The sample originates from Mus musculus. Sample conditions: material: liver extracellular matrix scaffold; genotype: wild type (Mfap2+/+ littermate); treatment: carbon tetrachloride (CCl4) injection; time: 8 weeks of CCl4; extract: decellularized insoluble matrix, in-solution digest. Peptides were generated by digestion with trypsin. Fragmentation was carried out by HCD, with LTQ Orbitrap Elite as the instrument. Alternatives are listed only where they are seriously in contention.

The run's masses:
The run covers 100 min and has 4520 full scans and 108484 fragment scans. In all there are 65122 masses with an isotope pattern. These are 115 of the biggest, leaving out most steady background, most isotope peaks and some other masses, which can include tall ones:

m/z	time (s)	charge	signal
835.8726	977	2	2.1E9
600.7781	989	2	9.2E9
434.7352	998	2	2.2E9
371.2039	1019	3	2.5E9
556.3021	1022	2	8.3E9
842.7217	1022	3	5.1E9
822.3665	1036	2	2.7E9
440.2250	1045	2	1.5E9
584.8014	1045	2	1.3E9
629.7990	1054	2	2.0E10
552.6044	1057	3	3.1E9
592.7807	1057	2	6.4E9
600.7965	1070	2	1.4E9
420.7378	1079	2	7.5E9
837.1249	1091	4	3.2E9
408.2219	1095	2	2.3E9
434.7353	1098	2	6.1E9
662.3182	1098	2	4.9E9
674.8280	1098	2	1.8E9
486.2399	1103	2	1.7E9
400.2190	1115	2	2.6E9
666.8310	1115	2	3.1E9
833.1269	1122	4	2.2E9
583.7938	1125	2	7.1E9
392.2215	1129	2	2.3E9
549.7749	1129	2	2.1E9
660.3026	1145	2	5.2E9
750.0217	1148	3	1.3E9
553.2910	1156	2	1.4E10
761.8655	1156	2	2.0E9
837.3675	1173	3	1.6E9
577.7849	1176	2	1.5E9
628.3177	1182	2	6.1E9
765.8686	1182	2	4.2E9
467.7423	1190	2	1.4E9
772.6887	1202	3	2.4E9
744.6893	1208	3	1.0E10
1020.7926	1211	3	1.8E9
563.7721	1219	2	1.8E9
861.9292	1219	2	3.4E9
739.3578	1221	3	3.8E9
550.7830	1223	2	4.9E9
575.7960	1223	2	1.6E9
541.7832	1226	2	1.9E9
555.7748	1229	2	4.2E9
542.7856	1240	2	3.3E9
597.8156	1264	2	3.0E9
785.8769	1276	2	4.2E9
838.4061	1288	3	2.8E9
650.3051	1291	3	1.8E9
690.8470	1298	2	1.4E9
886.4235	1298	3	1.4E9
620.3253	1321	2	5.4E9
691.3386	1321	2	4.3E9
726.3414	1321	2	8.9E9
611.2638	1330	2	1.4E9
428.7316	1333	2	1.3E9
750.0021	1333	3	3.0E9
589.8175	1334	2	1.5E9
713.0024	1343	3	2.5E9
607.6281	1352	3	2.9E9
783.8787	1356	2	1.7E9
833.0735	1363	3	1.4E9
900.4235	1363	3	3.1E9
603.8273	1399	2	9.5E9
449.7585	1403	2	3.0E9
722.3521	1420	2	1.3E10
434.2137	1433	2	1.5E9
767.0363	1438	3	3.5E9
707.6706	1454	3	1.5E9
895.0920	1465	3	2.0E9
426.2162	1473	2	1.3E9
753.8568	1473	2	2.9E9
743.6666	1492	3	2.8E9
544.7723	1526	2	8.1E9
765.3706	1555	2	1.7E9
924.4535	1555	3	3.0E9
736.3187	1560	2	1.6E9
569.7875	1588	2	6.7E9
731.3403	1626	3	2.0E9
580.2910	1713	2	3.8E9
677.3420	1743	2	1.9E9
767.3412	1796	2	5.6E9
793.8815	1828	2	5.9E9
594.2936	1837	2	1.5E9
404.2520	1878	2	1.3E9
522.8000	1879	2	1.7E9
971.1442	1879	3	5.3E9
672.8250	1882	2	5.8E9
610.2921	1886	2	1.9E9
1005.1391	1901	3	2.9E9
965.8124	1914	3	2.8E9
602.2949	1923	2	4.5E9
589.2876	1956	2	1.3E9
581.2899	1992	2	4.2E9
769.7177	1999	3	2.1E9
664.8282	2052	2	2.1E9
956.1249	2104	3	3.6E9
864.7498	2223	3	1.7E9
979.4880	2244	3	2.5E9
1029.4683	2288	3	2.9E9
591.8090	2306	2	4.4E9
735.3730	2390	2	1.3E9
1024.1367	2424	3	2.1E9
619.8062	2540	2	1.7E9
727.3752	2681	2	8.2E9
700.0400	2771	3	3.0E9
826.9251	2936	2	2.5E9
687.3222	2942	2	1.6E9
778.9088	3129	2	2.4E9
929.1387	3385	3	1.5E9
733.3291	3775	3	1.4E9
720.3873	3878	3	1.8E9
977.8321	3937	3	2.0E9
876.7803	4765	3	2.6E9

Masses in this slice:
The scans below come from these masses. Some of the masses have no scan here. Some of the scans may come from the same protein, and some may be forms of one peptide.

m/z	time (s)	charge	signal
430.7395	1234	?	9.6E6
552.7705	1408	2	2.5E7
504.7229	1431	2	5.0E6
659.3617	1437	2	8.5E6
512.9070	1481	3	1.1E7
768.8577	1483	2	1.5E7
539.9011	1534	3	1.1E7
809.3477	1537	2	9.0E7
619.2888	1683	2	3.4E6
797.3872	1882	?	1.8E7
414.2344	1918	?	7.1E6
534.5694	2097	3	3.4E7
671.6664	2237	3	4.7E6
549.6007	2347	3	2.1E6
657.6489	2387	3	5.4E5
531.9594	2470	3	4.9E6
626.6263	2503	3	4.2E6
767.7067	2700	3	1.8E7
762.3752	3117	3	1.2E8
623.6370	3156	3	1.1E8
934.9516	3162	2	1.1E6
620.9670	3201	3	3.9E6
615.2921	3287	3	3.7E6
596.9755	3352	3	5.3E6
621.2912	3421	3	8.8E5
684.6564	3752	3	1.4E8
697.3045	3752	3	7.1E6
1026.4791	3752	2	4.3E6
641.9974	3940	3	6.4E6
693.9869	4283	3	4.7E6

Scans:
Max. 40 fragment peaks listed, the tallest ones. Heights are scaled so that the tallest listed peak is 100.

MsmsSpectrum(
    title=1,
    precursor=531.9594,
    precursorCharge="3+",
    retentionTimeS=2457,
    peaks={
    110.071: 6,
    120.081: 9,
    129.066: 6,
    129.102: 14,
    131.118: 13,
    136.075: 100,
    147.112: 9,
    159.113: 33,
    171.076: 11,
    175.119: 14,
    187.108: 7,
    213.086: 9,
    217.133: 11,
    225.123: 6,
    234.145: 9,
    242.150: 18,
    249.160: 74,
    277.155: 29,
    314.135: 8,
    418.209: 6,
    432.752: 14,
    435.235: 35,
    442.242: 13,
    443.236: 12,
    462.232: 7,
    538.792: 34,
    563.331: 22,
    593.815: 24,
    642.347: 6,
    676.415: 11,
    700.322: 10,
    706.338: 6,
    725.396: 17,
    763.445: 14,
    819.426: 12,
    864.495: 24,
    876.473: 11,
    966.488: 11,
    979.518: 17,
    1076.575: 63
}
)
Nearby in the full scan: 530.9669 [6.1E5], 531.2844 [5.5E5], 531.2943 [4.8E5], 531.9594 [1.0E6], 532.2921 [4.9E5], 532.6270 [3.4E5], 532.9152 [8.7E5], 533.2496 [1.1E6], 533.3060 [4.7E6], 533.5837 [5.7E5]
Shortlist: {"YLIQPDTSIKPYR": 0.99}
From: Fibrinogen beta chain (Fgb, Q8K0E8)
Peak identities: 175.119 -> y1, 435.235 -> y3, 563.331 -> y4, 676.415 -> y5, 763.445 -> y6, 864.495 -> y7, 432.752 -> y7++, 979.518 -> y8, 1076.575 -> y9, 538.792 -> y9++, 277.155 -> b2, 418.209 -> y3-NH3, 593.815 -> y10-H2O++, 249.160 -> a2, 213.086 -> int. PD, 242.150 -> int. IQ, 314.135 -> int. PDT, 642.347 -> int. PDTSIK, 136.075 -> imm Y

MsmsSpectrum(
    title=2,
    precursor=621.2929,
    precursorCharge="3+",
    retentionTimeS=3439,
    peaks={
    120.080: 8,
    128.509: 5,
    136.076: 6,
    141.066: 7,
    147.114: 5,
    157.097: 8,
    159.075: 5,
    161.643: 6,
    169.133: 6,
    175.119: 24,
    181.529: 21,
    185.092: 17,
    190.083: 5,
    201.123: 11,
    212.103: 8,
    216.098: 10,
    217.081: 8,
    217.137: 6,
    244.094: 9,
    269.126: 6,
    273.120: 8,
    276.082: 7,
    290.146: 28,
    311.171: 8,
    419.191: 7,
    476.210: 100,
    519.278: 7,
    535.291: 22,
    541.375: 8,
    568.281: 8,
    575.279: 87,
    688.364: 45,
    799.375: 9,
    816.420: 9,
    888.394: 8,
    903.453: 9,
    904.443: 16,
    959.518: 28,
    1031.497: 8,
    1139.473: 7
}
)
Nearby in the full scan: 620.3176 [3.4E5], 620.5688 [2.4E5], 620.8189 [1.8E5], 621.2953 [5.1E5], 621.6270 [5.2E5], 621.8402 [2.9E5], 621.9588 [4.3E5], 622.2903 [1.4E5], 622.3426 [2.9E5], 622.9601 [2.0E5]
Shortlist: {"GTAGNALMDGASQLVGEN[Deamidated]R": 0.99}
From: Fibrinogen beta chain (Fgb, Q8K0E8)
Peak identities: 175.119 -> y1, 290.146 -> y2, 419.191 -> y3, 476.210 -> y4, 575.279 -> y5, 688.364 -> y6, 816.420 -> y7, 903.453 -> y8, 159.075 -> b2, 888.394 -> b10, 273.120 -> y2-NH3, 141.066 -> b2-H2O, 212.103 -> b3-H2O, 269.126 -> b4-H2O, 157.097 -> int. VG, 216.098 -> int. SQ, 244.094 -> int. DGA

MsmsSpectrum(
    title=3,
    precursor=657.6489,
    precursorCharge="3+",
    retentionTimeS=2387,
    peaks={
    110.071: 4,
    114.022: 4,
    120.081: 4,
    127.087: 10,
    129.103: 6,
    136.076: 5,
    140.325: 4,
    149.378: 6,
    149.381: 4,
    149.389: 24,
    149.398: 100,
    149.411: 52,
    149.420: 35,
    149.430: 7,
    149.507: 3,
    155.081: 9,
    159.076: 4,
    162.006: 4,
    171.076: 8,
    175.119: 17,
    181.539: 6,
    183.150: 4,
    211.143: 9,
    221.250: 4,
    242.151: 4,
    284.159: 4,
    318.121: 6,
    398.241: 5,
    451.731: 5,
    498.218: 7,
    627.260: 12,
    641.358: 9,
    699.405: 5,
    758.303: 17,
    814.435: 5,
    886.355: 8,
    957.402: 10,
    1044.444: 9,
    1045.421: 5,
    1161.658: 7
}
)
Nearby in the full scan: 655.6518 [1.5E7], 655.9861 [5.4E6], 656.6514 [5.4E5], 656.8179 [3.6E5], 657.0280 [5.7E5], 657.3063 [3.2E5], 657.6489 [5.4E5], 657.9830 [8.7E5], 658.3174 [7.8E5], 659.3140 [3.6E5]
Shortlist: {"IQKLESDISAQMEYC[Carbamidomethyl]R": 0.99}
From: Fibrinogen beta chain (Fgb, Q8K0E8)
Peak identities: 175.119 -> y1, 498.218 -> y3, 627.260 -> y4, 758.303 -> y5, 886.355 -> y6, 957.402 -> y7, 1044.444 -> y8, 242.151 -> b2, 699.405 -> b6, 814.435 -> b7, 318.121 -> y2-NH3, 136.076 -> imm Y

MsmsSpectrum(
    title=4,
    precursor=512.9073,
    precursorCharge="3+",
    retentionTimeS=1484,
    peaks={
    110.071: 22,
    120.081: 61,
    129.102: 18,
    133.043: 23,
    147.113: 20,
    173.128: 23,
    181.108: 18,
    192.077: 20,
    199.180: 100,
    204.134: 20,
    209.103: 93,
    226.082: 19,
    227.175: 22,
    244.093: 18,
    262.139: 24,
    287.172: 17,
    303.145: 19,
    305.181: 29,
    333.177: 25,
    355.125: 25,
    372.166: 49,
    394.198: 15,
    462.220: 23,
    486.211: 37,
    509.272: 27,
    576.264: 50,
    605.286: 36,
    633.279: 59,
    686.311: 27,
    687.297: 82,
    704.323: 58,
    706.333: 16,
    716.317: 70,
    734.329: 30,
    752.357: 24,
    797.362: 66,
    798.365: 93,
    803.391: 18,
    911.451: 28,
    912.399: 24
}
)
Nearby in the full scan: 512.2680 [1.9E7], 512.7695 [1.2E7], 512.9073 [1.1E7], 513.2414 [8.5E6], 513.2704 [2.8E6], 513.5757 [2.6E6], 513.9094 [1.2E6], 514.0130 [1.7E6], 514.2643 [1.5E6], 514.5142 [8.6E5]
Shortlist: {"AHYGGFTVQNEAS[Formyl]K": 0.90}
From: Fibrinogen beta chain (Fgb, Q8K0E8)
Peak identities: 147.113 -> y1, 262.139 -> y2, 333.177 -> y3, 462.220 -> y4, 576.264 -> y5, 704.323 -> y6, 803.391 -> y7, 209.103 -> b2, 372.166 -> b3, 486.211 -> b5, 633.279 -> b6, 734.329 -> b7, 129.102 -> y1-H2O, 686.311 -> y6-H2O, 687.297 -> y6-NH3, 716.317 -> b7-H2O, 181.108 -> a2, 605.286 -> a6, 706.333 -> a7, 226.082 -> int. NE-H2O, 244.093 -> int. NE, 110.071 -> imm H, 120.081 -> imm F

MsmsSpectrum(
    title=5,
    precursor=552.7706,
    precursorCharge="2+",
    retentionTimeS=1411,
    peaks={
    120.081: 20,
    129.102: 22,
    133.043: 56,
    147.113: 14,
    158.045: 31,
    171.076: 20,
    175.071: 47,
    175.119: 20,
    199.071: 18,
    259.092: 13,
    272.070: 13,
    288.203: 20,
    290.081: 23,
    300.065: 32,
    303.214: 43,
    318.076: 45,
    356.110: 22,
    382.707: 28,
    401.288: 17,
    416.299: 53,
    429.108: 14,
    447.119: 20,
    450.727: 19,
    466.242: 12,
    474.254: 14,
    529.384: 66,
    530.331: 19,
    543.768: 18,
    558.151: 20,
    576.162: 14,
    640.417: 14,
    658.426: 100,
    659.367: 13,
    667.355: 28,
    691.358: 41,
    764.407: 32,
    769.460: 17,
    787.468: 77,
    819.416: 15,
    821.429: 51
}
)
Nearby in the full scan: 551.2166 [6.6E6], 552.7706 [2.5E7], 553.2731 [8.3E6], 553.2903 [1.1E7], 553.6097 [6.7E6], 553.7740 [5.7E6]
Shortlist: {"[Formyl]-EC[Carbamidomethyl]EEIIRK": 0.90}
From: Fibrinogen beta chain (Fgb, Q8K0E8)
Peak identities: 147.113 -> y1, 303.214 -> y2, 416.299 -> y3, 529.384 -> y4, 658.426 -> y5, 787.468 -> y6, 474.254 -> y7++, 158.045 -> b1, 318.076 -> b2, 447.119 -> b3, 576.162 -> b4, 129.102 -> y1-H2O, 640.417 -> y5-H2O, 769.460 -> y6-H2O, 300.065 -> b2-H2O, 429.108 -> b3-H2O, 558.151 -> b4-H2O, 290.081 -> a2, 543.768 -> precursor-H2O++, 259.092 -> int. EE, 133.043 -> imm C(cam)

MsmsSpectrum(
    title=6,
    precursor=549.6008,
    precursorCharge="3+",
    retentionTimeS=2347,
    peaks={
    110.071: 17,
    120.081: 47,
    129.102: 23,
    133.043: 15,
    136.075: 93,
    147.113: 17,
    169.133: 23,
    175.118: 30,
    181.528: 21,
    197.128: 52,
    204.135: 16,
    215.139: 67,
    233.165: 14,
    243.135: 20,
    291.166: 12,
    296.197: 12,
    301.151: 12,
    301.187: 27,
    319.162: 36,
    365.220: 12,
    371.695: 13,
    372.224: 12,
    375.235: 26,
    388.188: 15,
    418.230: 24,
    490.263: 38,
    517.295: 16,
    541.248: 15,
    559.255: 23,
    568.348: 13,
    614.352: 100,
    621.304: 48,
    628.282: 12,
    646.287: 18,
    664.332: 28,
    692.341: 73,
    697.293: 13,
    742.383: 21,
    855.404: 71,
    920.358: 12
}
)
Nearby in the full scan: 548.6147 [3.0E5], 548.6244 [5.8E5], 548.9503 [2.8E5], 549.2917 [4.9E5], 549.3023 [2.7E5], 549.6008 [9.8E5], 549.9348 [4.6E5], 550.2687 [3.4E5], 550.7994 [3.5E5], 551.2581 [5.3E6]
Shortlist: {"TPC[Carbamidomethyl]TVSC[Carbamidomethyl]NIPVVS[Formyl]GK": 0.90}
From: Fibrinogen beta chain (Fgb, Q8K0E8)
Peak identities: 147.113 -> y1, 204.135 -> y2, 319.162 -> y3, 418.230 -> y4, 517.295 -> y5, 614.352 -> y6, 559.255 -> b5, 646.287 -> b6, 920.358 -> b8, 129.102 -> y1-H2O, 301.151 -> y3-H2O, 541.248 -> b5-H2O, 628.282 -> b6-H2O, 296.197 -> int. PVV, 133.043 -> imm C(cam)

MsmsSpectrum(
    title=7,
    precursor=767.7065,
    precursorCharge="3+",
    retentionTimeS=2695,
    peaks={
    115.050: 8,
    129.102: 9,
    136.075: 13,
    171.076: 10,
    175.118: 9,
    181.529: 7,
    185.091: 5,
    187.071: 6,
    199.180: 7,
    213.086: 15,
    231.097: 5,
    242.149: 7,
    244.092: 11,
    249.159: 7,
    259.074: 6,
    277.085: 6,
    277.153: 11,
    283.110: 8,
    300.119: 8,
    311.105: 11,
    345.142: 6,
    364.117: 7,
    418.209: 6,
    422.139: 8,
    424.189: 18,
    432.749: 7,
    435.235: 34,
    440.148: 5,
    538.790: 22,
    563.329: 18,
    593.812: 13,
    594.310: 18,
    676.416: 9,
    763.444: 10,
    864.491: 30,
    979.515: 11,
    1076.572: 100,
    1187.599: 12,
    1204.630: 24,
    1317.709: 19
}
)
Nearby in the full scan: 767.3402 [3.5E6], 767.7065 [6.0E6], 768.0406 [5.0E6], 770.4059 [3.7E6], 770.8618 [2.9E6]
Against scan 1, this peptide measures about 707.24 Da heavier. Shared peaks include scan 1's y4, y5, y6, y7, y7++, y8, y9 and y9++.
Shortlist: {"GGETSEM[Oxidation]YLIQPDTSIKPYR": 0.99}
From: Fibrinogen beta chain (Fgb, Q8K0E8)
Peak identities: 175.118 -> y1, 435.235 -> y3, 563.329 -> y4, 676.416 -> y5, 763.444 -> y6, 864.491 -> y7, 432.749 -> y7++, 979.515 -> y8, 1076.572 -> y9, 538.790 -> y9++, 1204.630 -> y10, 1317.709 -> y11, 115.050 -> b2, 244.092 -> b3, 345.142 -> b4, 418.209 -> y3-NH3, 1187.599 -> y10-NH3, 593.812 -> y10-H2O++, 594.310 -> y10-NH3++, 185.091 -> int. PD-CO, 187.071 -> int. GE, 213.086 -> int. PD, 231.097 -> int. ET, 242.149 -> int. IQ, 249.159 -> int. YL-CO, 259.074 -> int. EM[Oxidation]-H2O, 277.085 -> int. EM[Oxidation], 277.153 -> int. YL, 283.110 -> int. M[Oxidation]Y-CO, 311.105 -> int. M[Oxidation]Y, 364.117 -> int. SEM[Oxidation], 422.139 -> int. EM[Oxidation]Y-H2O, 424.189 -> int. M[Oxidation]YL, 440.148 -> int. EM[Oxidation]Y, 136.075 -> imm Y

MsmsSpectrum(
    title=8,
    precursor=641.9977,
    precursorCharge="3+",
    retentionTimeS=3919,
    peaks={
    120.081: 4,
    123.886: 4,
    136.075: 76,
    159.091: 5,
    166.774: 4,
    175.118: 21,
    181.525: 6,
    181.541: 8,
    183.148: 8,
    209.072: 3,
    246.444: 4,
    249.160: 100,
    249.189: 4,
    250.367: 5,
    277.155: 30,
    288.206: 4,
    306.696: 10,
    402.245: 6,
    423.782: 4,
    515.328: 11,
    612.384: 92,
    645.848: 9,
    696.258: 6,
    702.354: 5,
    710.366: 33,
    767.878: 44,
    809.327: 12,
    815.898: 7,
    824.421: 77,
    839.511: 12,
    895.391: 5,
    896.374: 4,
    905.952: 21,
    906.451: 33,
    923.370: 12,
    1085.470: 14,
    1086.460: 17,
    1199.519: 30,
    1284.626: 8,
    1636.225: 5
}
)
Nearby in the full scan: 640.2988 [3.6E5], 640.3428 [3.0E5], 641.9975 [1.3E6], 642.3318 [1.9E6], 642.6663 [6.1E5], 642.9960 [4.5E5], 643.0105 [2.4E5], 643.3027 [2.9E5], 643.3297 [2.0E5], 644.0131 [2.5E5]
Shortlist: {"LYIDETVNDNIPLNLR with a sodium ion in place of a proton (+21.982 Da) (unlocalised)": 0.90}
From: Fibrinogen beta chain (Fgb, Q8K0E8)
Peak identities: 175.118 -> y1, 288.206 -> y2, 402.245 -> y3, 515.328 -> y4, 612.384 -> y5, 306.696 -> y5++, 839.511 -> y7, 645.848 -> y11++, 710.366 -> y12++, 767.878 -> y13++, 824.421 -> y14++, 905.952 -> y15++, 277.155 -> b2, 1085.470 -> b9, 1199.519 -> b10, 249.160 -> a2, 136.075 -> imm Y, 906.451 -> y15++ iso1

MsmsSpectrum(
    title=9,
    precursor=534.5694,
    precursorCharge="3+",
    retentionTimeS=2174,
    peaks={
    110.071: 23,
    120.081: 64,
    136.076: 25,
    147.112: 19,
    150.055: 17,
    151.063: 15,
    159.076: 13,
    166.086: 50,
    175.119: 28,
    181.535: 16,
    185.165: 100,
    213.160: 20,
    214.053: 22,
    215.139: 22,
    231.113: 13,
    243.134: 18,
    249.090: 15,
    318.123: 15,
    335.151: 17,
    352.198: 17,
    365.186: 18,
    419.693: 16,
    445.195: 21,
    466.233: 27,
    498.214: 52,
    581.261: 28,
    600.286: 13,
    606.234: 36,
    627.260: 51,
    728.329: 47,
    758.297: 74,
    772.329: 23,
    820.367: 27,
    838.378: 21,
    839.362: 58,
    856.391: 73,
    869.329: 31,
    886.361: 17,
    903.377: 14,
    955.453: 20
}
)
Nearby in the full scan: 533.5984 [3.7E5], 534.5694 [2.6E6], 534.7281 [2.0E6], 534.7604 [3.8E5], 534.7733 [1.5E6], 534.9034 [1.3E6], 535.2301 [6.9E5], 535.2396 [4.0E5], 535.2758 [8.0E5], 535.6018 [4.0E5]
Compared with scan 3, this peptide measures about 369.24 Da lighter. Shared peaks include that scan's y1, y3, y4, y5 and y6. Moved by the same mass: scan 3's b7 to 445.195 (b4 here).
Shortlist: {"LESDISAQMEYC[Carbamidomethyl]R": 0.99}
From: Fibrinogen beta chain (Fgb, Q8K0E8)
Peak identities: 175.119 -> y1, 335.151 -> y2, 498.214 -> y3, 627.260 -> y4, 758.297 -> y5, 886.361 -> y6, 243.134 -> b2, 445.195 -> b4, 318.123 -> y2-NH3, 869.329 -> y6-NH3, 215.139 -> a2, 136.076 -> imm Y
Likely also present: LVQFDTSMK (2+), giving 147.112 -> y1, 213.160 -> b2, 365.186 -> y3, 466.233 -> y4, 581.261 -> y5, 728.329 -> y6, 856.391 -> y7, 955.453 -> y8

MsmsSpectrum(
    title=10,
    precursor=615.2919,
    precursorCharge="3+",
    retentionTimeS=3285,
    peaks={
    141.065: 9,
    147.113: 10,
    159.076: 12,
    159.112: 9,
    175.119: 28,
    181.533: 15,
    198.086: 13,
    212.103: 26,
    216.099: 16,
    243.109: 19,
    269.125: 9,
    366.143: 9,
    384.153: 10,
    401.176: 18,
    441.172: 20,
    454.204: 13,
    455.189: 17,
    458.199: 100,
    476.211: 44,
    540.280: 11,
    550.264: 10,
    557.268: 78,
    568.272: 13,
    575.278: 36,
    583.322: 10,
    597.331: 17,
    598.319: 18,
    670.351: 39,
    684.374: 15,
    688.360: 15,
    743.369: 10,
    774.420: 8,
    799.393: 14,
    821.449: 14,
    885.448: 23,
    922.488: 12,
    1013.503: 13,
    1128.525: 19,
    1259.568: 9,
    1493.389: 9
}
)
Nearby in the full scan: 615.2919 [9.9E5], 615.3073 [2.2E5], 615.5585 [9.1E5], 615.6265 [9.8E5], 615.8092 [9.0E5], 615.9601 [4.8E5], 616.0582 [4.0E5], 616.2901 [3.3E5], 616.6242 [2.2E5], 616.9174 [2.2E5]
Relative to scan 2, this peptide measures about 18.00 Da lighter. The peaks in common include that scan's b2 and y1. Moved by the same mass: scan 2's y4 to 458.199, y5 to 557.268, y6 to 670.351, y8 to 885.448.
Shortlist: {"GTAGNALMDGASQLVGEN[Ammonia-loss]R": 0.70}
From: Fibrinogen beta chain (Fgb, Q8K0E8), if the peptide is right
Peak identities: 175.119 -> y1, 458.199 -> y4, 557.268 -> y5, 670.351 -> y6, 885.448 -> y8, 1013.503 -> y10, 1128.525 -> y11, 1259.568 -> y12, 159.076 -> b2, 401.176 -> b5, 441.172 -> y4-NH3, 141.065 -> b2-H2O, 212.103 -> b3-H2O, 269.125 -> b4-H2O, 384.153 -> b5-NH3, 454.204 -> b6-H2O, 455.189 -> b6-NH3, 568.272 -> b7-NH3, 198.086 -> int. SQ-H2O, 216.099 -> int. SQ, 243.109 -> int. AGN

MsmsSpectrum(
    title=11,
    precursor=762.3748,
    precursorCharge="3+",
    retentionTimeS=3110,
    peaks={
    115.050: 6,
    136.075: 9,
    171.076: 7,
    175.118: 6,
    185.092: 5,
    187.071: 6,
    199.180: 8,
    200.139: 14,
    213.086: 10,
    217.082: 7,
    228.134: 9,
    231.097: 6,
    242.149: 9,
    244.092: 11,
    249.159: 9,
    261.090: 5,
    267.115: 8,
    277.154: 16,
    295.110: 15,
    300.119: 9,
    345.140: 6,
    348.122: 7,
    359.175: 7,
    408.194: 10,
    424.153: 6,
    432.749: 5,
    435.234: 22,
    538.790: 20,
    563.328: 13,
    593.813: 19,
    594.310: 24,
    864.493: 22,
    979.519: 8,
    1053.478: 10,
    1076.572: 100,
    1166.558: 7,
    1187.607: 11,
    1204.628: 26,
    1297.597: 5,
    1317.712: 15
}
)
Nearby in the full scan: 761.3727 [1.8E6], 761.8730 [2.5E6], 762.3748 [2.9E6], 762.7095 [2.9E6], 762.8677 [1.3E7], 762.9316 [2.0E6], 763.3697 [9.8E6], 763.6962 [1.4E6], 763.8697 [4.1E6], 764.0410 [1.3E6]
Compared with scan 7, the neutral mass is about 16.00 Da lighter. Shared peaks include scan 7's y4, y7, y7++, y8, y9, y9++, y10 and y11.
Shortlist: {"GGETSEMYLIQPDTSIKPYR": 0.99}
From: Fibrinogen beta chain (Fgb, Q8K0E8)
Peak identities: 175.118 -> y1, 435.234 -> y3, 563.328 -> y4, 864.493 -> y7, 432.749 -> y7++, 979.519 -> y8, 1076.572 -> y9, 538.790 -> y9++, 1204.628 -> y10, 1317.712 -> y11, 115.050 -> b2, 244.092 -> b3, 345.140 -> b4, 1187.607 -> y10-NH3, 593.813 -> y10-H2O++, 594.310 -> y10-NH3++, 185.092 -> int. PD-CO, 187.071 -> int. GE, 213.086 -> int. PD, 217.082 -> int. SE, 231.097 -> int. ET, 242.149 -> int. IQ, 249.159 -> int. YL-CO, 261.090 -> int. EM, 267.115 -> int. MY-CO, 277.154 -> int. YL, 295.110 -> int. MY, 348.122 -> int. SEM, 408.194 -> int. MYL, 424.153 -> int. EMY, 136.075 -> imm Y
Likely also present: NLMLSTSEEMIEK (2+), giving 228.134 -> b2, 359.175 -> b3, 1053.478 -> y9, 1166.558 -> y10, 1297.597 -> y11

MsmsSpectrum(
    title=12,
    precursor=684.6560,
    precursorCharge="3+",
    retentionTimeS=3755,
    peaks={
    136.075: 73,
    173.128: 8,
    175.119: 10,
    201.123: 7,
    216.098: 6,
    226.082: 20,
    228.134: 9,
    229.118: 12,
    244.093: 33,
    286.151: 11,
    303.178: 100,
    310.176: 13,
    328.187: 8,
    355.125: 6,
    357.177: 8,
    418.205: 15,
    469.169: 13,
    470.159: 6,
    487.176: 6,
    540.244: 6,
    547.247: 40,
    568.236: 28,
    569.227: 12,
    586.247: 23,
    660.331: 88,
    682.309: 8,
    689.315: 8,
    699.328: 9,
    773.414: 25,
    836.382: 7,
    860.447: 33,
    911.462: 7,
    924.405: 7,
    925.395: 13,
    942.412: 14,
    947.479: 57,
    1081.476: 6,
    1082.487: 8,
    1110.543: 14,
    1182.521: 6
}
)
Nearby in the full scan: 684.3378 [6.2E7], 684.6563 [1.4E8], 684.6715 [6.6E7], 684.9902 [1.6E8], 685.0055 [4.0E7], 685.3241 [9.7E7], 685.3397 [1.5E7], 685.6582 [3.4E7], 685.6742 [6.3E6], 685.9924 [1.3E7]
Shortlist: {"ENENVINEYSSILEDQR": 0.99}
From: Fibrinogen beta chain (Fgb, Q8K0E8)
Peak identities: 175.119 -> y1, 303.178 -> y2, 418.205 -> y3, 547.247 -> y4, 660.331 -> y5, 773.414 -> y6, 860.447 -> y7, 947.479 -> y8, 1110.543 -> y9, 244.093 -> b2, 487.176 -> b4, 586.247 -> b5, 699.328 -> b6, 942.412 -> b8, 286.151 -> y2-NH3, 226.082 -> b2-H2O, 355.125 -> b3-H2O, 469.169 -> b4-H2O, 568.236 -> b5-H2O, 682.309 -> b6-NH3, 924.405 -> b8-H2O, 925.395 -> b8-NH3, 216.098 -> a2, 173.128 -> int. SI-CO, 201.123 -> int. SI, 228.134 -> int. IN, 357.177 -> int. INE, 136.075 -> imm Y

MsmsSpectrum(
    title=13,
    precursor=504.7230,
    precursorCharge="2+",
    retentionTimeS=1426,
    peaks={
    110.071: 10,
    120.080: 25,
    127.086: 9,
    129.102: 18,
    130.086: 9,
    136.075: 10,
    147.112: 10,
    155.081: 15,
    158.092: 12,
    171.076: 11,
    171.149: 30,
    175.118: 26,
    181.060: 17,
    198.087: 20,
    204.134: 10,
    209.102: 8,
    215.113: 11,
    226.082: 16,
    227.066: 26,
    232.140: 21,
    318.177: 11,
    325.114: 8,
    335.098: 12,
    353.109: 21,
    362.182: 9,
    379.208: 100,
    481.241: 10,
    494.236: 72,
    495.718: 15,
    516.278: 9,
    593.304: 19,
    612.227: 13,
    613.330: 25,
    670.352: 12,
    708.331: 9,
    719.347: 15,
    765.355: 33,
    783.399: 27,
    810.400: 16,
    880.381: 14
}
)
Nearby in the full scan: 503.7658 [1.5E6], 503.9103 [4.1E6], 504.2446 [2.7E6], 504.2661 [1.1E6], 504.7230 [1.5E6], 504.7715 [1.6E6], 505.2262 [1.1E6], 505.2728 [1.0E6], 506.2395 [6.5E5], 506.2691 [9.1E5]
Shortlist: {"QDGS[Formyl]VDFGR": 0.90}
From: Fibrinogen beta chain (Fgb, Q8K0E8)
Peak identities: 175.118 -> y1, 232.140 -> y2, 379.208 -> y3, 494.236 -> y4, 593.304 -> y5, 708.331 -> y6, 765.355 -> y7, 880.381 -> y8, 158.092 -> y1-NH3, 215.113 -> y2-NH3, 362.182 -> y3-NH3, 226.082 -> b2-H2O, 227.066 -> b2-NH3, 612.227 -> b6-H2O, 495.718 -> precursor-H2O++, 120.080 -> imm F

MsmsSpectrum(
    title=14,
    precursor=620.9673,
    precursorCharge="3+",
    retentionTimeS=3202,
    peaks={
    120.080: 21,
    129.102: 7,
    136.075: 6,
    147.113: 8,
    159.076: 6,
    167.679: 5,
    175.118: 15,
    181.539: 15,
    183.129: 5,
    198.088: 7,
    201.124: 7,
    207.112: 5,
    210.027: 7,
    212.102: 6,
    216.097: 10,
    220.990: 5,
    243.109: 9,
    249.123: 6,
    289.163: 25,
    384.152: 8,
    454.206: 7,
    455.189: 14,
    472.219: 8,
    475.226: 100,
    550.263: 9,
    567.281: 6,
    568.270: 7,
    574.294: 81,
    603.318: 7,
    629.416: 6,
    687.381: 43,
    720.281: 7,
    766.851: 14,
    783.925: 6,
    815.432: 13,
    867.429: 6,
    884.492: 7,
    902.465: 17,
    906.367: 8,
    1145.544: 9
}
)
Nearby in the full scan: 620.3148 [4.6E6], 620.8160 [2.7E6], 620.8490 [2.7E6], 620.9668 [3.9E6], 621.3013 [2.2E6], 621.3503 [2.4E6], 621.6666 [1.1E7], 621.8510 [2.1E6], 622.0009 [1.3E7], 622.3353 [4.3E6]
Against scan 2, the neutral mass is about 0.98 Da lighter. Recurring here: that scan's b2 and y1. Moved by the same mass: scan 2's y2 to 289.163, y4 to 475.226, y5 to 574.294, y6 to 687.381, y7 to 815.432.
Shortlist: {"GTAGNALMDGASQLVGENR": 0.99}
From: Fibrinogen beta chain (Fgb, Q8K0E8)
Peak identities: 175.118 -> y1, 289.163 -> y2, 475.226 -> y4, 574.294 -> y5, 687.381 -> y6, 815.432 -> y7, 902.465 -> y8, 1145.544 -> y11, 159.076 -> b2, 472.219 -> b6, 212.102 -> b3-H2O, 384.152 -> b5-NH3, 454.206 -> b6-H2O, 455.189 -> b6-NH3, 567.281 -> b7-H2O, 568.270 -> b7-NH3, 198.088 -> int. SQ-H2O, 216.097 -> int. SQ, 243.109 -> int. AGN

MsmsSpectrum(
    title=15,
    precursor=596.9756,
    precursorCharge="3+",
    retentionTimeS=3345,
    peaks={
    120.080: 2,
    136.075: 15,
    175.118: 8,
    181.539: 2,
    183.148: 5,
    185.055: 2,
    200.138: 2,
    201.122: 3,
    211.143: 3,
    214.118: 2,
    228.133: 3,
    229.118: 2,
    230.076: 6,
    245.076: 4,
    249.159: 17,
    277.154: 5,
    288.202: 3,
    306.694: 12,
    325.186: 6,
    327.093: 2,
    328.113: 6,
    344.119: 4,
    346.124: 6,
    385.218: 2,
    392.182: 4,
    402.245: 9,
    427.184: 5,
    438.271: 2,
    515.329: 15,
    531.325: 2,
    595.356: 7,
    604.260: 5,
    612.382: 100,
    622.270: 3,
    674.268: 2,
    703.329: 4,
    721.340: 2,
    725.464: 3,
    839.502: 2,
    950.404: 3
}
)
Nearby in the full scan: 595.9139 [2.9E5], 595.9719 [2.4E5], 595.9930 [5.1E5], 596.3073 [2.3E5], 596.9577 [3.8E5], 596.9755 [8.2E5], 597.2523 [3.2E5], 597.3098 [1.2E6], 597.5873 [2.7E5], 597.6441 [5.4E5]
Against scan 8, the neutral mass is about 135.07 Da lighter. Recurring here: that scan's y1, y2, y3, y4, y5, y5++ and y7. Moved by the same mass: that scan's b9 to 950.404 (b8 here).
Shortlist: {"YIDETVNDNIPLNLR": 0.99}
From: Fibrinogen beta chain (Fgb, Q8K0E8)
Peak identities: 175.118 -> y1, 288.202 -> y2, 402.245 -> y3, 515.329 -> y4, 612.382 -> y5, 306.694 -> y5++, 725.464 -> y6, 839.502 -> y7, 277.154 -> b2, 392.182 -> b3, 622.270 -> b5, 721.340 -> b6, 950.404 -> b8, 385.218 -> y3-NH3, 595.356 -> y5-NH3, 604.260 -> b5-H2O, 703.329 -> b6-H2O, 249.159 -> a2, 183.148 -> int. IP-CO, 200.138 -> int. NI-CO, 201.122 -> int. TV, 211.143 -> int. IP, 214.118 -> int. VN, 228.133 -> int. NI, 229.118 -> int. ID, 230.076 -> int. ND, 245.076 -> int. DE, 325.186 -> int. NIP, 328.113 -> int. DET-H2O, 344.119 -> int. NDN, 346.124 -> int. DET, 438.271 -> int. NIPL, 136.075 -> imm Y

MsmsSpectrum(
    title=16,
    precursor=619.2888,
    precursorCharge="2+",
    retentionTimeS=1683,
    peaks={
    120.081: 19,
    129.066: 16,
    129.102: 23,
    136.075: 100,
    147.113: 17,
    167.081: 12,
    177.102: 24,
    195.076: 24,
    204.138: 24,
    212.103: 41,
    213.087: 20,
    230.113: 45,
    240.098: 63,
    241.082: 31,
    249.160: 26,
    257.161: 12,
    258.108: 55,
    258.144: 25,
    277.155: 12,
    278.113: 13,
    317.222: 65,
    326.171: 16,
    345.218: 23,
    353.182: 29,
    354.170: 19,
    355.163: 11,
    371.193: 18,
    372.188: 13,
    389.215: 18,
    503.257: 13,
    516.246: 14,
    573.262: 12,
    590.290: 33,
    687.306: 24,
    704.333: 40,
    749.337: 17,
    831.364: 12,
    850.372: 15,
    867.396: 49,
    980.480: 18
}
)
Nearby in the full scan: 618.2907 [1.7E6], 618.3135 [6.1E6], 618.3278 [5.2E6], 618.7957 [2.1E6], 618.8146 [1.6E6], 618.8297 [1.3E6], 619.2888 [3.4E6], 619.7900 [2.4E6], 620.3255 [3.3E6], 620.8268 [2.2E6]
Shortlist: {"GFGNIATN[Deamidated]EDAK": 0.25}
From: Fibrinogen beta chain (Fgb, Q8K0E8), if the peptide is right
Peak identities: 147.113 -> y1, 749.337 -> y7, 129.102 -> y1-H2O, 177.102 -> a2, 120.081 -> imm F

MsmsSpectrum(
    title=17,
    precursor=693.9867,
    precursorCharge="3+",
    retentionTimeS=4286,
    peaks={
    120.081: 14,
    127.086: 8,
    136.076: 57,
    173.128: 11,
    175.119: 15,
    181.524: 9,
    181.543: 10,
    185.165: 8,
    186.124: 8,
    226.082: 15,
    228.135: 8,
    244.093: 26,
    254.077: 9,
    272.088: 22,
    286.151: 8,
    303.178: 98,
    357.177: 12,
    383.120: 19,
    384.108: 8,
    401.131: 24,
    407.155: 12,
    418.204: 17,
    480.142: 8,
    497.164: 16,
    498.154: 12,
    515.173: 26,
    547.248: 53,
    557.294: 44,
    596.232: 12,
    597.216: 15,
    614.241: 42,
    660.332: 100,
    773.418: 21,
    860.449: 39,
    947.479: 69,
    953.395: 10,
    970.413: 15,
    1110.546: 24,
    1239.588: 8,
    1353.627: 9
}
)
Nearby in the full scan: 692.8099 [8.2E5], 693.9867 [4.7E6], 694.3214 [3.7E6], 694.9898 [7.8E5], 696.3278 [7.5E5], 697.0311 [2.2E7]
Relative to scan 12, the neutral mass is about 27.99 Da heavier. Recurring here: scan 12's y2, y3, y4, y5, y6, y7, y8 and y9. Moved by the same mass: scan 12's b2 to 272.088, b4 to 515.173, b5 to 614.241, b8 to 970.413.
Shortlist: {"[Formyl]-ENENVINEYSSILEDQR": 0.55}
From: Fibrinogen beta chain (Fgb, Q8K0E8), if the peptide is right
Peak identities: 175.119 -> y1, 303.178 -> y2, 418.204 -> y3, 547.248 -> y4, 660.332 -> y5, 773.418 -> y6, 860.449 -> y7, 947.479 -> y8, 1110.546 -> y9, 1239.588 -> y10, 1353.627 -> y11, 272.088 -> b2, 401.131 -> b3, 515.173 -> b4, 614.241 -> b5, 970.413 -> b8, 286.151 -> y2-NH3, 254.077 -> b2-H2O, 383.120 -> b3-H2O, 384.108 -> b3-NH3, 497.164 -> b4-H2O, 596.232 -> b5-H2O, 597.216 -> b5-NH3, 244.093 -> a2, 228.135 -> int. IN, 357.177 -> int. INE, 407.155 -> int. NEY, 136.076 -> imm Y

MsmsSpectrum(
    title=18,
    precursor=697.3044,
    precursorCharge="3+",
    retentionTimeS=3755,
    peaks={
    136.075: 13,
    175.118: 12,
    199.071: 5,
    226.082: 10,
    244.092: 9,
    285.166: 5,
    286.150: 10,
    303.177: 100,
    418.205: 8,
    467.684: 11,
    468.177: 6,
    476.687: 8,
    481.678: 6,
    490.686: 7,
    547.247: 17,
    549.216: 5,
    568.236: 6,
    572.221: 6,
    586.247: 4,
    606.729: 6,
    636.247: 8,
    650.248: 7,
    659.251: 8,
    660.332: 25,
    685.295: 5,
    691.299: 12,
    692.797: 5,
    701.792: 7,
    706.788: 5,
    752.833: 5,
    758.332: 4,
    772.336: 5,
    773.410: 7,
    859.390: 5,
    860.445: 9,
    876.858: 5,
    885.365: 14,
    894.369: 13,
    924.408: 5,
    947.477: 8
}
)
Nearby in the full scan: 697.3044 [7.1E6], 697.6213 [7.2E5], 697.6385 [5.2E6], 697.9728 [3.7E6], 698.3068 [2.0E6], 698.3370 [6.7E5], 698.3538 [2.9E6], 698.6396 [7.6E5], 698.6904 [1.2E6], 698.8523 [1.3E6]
Compared with scan 12, the neutral mass is about 37.95 Da heavier. Recurring here: scan 12's y1, y2, y3, y4, y5, y6, y7 and y8.
Shortlist: {"ENENVINEYSSILEDQR plus a calcium ion in place of two protons (+37.947 Da), site not determined": 0.90}
From: Fibrinogen beta chain (Fgb, Q8K0E8)
Peak identities: 175.118 -> y1, 303.177 -> y2, 418.205 -> y3, 547.247 -> y4, 660.332 -> y5, 773.410 -> y6, 860.445 -> y7, 947.477 -> y8, 752.833 -> y12++, 859.390 -> y14++, 244.092 -> b2, 586.247 -> b5, 285.166 -> y2-H2O, 286.150 -> y2-NH3, 226.082 -> b2-H2O, 568.236 -> b5-H2O, 691.299 -> precursor-H2O+++, 136.075 -> imm Y

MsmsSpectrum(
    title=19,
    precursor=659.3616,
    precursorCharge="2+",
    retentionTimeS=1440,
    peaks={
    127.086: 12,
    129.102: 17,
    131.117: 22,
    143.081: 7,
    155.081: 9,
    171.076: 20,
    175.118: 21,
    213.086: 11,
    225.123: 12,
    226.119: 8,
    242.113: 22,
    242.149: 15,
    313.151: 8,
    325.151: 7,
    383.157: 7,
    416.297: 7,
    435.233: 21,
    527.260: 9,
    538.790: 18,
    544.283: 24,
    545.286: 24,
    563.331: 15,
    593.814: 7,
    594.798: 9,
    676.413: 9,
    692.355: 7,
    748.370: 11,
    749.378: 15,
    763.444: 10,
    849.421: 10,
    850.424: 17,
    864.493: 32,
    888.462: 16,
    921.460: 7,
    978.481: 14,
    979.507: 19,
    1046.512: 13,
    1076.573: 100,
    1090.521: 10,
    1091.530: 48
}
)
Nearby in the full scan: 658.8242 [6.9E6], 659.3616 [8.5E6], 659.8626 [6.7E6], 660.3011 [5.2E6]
Compared with scan 1, this peptide measures about 276.15 Da lighter. The peaks in common include that scan's y1, y3, y4, y5, y6, y7, y9 and y9++.
Shortlist: {"IQPDTSIKPYR": 0.99}
From: Fibrinogen beta chain (Fgb, Q8K0E8)
Peak identities: 175.118 -> y1, 435.233 -> y3, 563.331 -> y4, 676.413 -> y5, 763.444 -> y6, 864.493 -> y7, 1076.573 -> y9, 538.790 -> y9++, 242.149 -> b2, 593.814 -> y10-H2O++, 225.123 -> b2-NH3, 213.086 -> int. PD, 226.119 -> int. QP

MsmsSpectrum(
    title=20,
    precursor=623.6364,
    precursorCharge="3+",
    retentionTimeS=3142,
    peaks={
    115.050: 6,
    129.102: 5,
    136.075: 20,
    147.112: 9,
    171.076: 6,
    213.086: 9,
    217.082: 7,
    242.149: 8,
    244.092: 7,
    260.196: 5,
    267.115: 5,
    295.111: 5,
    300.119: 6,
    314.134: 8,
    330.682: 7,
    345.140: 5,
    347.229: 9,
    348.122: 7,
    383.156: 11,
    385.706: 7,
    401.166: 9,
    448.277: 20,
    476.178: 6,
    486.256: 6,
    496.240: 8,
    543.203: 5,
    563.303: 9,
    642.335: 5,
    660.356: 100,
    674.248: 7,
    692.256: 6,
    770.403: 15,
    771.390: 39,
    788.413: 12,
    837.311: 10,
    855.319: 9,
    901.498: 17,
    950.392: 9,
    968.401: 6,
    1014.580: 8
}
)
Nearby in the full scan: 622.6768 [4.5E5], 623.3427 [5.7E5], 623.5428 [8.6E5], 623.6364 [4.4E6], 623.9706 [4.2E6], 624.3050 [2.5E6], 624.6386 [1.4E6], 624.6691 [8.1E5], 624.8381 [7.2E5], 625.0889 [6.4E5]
Compared with scan 11, the neutral mass is about 416.22 Da lighter. The peaks in common include scan 11's b2, b3 and b4. Shifted by that mass, divided by the ion's charge: that scan's y4 to 147.112 (y1 here), y7 to 448.277 (y4 here), y8 to 563.303 (y5 here), y9 to 660.356 (y6 here), y9++ to 330.682 (y6++ here).
Shortlist: {"GGETSEMYLIQPDTSIK": 0.99}
From: Fibrinogen beta chain (Fgb, Q8K0E8)
Peak identities: 147.112 -> y1, 260.196 -> y2, 347.229 -> y3, 448.277 -> y4, 563.303 -> y5, 660.356 -> y6, 330.682 -> y6++, 788.413 -> y7, 901.498 -> y8, 1014.580 -> y9, 115.050 -> b2, 244.092 -> b3, 345.140 -> b4, 692.256 -> b7, 855.319 -> b8, 968.401 -> b9, 129.102 -> y1-H2O, 770.403 -> y7-H2O, 771.390 -> y7-NH3, 385.706 -> y7-H2O++, 543.203 -> b6-H2O, 674.248 -> b7-H2O, 837.311 -> b8-H2O, 950.392 -> b9-H2O, 213.086 -> int. PD, 217.082 -> int. SE, 242.149 -> int. IQ, 267.115 -> int. MY-CO, 295.111 -> int. MY, 314.134 -> int. PDT, 348.122 -> int. SEM, 401.166 -> int. PDTS, 136.075 -> imm Y

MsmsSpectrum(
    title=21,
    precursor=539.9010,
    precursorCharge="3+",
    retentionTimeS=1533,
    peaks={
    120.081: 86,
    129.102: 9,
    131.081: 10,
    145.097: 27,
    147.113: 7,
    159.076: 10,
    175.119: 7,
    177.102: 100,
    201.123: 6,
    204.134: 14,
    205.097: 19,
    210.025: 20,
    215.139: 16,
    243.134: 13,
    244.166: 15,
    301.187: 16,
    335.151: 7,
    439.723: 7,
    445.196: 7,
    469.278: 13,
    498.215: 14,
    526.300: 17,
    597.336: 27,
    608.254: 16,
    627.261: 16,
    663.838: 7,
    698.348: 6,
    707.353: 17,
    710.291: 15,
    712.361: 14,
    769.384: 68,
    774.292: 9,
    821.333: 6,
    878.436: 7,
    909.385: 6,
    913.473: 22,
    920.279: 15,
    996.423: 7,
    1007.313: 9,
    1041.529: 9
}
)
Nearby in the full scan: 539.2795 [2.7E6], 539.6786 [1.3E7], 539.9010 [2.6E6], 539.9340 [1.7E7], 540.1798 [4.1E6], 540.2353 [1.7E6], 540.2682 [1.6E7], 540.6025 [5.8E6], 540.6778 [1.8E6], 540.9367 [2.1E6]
Relative to scan 9, the neutral mass is about 15.99 Da heavier. Shared peaks include that scan's b2, b4, y1, y2, y3 and y4. Moved by the same mass: scan 9's y5 to 774.292.
Shortlist: {"LESDISAQM[Oxidation]EYC[Carbamidomethyl]R": 0.90}
From: Fibrinogen beta chain (Fgb, Q8K0E8)
Peak identities: 175.119 -> y1, 335.151 -> y2, 498.215 -> y3, 627.261 -> y4, 774.292 -> y5, 243.134 -> b2, 445.196 -> b4, 710.291 -> y5-CH4SO, 909.385 -> y7-CH4SO, 996.423 -> y8-CH4SO, 215.139 -> a2

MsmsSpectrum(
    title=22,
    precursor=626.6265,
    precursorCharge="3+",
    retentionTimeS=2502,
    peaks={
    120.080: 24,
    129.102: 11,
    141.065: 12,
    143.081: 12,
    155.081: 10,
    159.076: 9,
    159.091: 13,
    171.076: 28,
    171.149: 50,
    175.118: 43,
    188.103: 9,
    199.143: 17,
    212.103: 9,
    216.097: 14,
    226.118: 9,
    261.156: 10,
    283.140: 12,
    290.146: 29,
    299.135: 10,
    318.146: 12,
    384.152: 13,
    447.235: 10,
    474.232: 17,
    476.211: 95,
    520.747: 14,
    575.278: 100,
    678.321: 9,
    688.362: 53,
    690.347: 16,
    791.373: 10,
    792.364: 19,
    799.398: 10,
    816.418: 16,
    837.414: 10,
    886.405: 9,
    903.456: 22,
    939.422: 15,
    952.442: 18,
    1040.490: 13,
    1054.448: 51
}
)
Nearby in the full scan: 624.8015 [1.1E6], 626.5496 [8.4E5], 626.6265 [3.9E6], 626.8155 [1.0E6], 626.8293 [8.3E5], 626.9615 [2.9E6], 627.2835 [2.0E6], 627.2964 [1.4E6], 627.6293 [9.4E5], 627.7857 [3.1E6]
Compared with scan 2, this peptide measures about 16.00 Da heavier. Shared peaks include that scan's b2, y1, y2, y4, y5, y6, y7 and y8.
Shortlist: {"GTAGNALM[Oxidation]DGASQLVGEN[Deamidated]R": 0.90}
From: Fibrinogen beta chain (Fgb, Q8K0E8)
Peak identities: 175.118 -> y1, 290.146 -> y2, 476.211 -> y4, 575.278 -> y5, 688.362 -> y6, 816.418 -> y7, 903.456 -> y8, 159.076 -> b2, 799.398 -> y7-NH3, 141.065 -> b2-H2O, 212.103 -> b3-H2O, 384.152 -> b5-NH3, 188.103 -> int. SQ-CO, 216.097 -> int. SQ

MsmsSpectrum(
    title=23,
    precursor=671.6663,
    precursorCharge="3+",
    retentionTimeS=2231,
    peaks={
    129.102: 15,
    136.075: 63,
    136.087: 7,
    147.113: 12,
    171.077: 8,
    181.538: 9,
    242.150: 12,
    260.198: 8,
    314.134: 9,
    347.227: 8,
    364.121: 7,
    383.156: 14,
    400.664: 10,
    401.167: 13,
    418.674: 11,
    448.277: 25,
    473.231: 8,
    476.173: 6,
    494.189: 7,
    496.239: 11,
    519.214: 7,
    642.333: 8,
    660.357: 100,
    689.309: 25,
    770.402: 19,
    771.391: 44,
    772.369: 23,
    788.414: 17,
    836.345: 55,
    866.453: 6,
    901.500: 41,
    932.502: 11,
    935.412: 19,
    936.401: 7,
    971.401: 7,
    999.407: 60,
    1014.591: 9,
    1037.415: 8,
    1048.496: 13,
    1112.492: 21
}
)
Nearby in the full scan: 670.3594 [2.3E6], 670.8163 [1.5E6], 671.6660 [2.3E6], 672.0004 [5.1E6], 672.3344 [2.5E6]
Against scan 20, the neutral mass is about 144.09 Da heavier. The peaks in common include scan 20's y1, y2, y3, y4, y6, y7, y8 and y9. Moved by the same mass: that scan's b7 to 836.345 (b8 here), b8 to 999.407 (b9 here), b9 to 1112.492 (b10 here).
Shortlist: {"KGGETSEM[Oxidation]YLIQPDTSIK": 0.99}
From: Fibrinogen beta chain (Fgb, Q8K0E8)
Peak identities: 147.113 -> y1, 260.198 -> y2, 347.227 -> y3, 448.277 -> y4, 660.357 -> y6, 788.414 -> y7, 901.500 -> y8, 1014.591 -> y9, 473.231 -> b5, 689.309 -> b7, 836.345 -> b8, 418.674 -> b8++, 999.407 -> b9, 1112.492 -> b10, 129.102 -> y1-H2O, 770.402 -> y7-H2O, 771.391 -> y7-NH3, 935.412 -> b9-CH4SO, 1048.496 -> b10-CH4SO, 242.150 -> int. IQ, 314.134 -> int. PDT, 401.167 -> int. PDTS, 136.075 -> imm Y

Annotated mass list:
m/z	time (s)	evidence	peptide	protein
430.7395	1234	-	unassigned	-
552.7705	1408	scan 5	[Formyl]-EC[Carbamidomethyl]EEIIRK	Fgb
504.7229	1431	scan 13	QDGS[Formyl]VDFGR	Fgb
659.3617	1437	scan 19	IQPDTSIKPYR	Fgb
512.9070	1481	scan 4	AHYGGFTVQNEAS[Formyl]K	Fgb
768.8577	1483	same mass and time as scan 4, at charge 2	AHYGGFTVQNEAS[Formyl]K	Fgb
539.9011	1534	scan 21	LESDISAQM[Oxidation]EYC[Carbamidomethyl]R	Fgb
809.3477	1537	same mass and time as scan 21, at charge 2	LESDISAQM[Oxidation]EYC[Carbamidomethyl]R	Fgb
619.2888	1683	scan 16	GFGNIATN[Deamidated]EDAK (only a guess)	Fgb, if the peptide is right
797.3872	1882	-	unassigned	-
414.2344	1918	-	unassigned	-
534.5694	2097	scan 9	LESDISAQMEYC[Carbamidomethyl]R	Fgb
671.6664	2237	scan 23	KGGETSEM[Oxidation]YLIQPDTSIK	Fgb
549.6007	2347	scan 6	TPC[Carbamidomethyl]TVSC[Carbamidomethyl]NIPVVS[Formyl]GK	Fgb
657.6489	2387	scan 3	IQKLESDISAQMEYC[Carbamidomethyl]R	Fgb
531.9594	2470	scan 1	YLIQPDTSIKPYR	Fgb
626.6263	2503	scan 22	GTAGNALM[Oxidation]DGASQLVGEN[Deamidated]R	Fgb
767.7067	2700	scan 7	GGETSEM[Oxidation]YLIQPDTSIKPYR	Fgb
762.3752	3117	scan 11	GGETSEMYLIQPDTSIKPYR	Fgb
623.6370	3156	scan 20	GGETSEMYLIQPDTSIK	Fgb
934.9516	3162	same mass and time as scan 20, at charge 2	GGETSEMYLIQPDTSIK	Fgb
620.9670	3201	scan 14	GTAGNALMDGASQLVGENR	Fgb
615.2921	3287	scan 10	GTAGNALMDGASQLVGEN[Ammonia-loss]R (uncertain)	Fgb, if the peptide is right
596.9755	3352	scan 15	YIDETVNDNIPLNLR	Fgb
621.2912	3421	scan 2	GTAGNALMDGASQLVGEN[Deamidated]R	Fgb
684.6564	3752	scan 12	ENENVINEYSSILEDQR	Fgb
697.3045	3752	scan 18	ENENVINEYSSILEDQR plus a calcium ion in place of two protons (+37.947 Da), site not determined	Fgb
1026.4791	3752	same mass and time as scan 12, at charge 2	ENENVINEYSSILEDQR	Fgb
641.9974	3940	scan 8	LYIDETVNDNIPLNLR + a sodium ion in place of a proton (+21.982 Da) (site open)	Fgb
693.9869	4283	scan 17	[Formyl]-ENENVINEYSSILEDQR (uncertain)	Fgb, if the peptide is right

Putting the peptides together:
- Scans 1, 2, 3, 4, 5, 6, 7, 8, 9, 11, 12, 13, 14, 15, 18, 19, 20, 21, 22 and 23: 15 peptides of Fibrinogen beta chain (Fgb, Q8K0E8). These scans cover residues 154-186, 199-257, 276-284, 344-357 and 367-385 of its 481 residues. Scans 10, 16 and 17 may belong here too.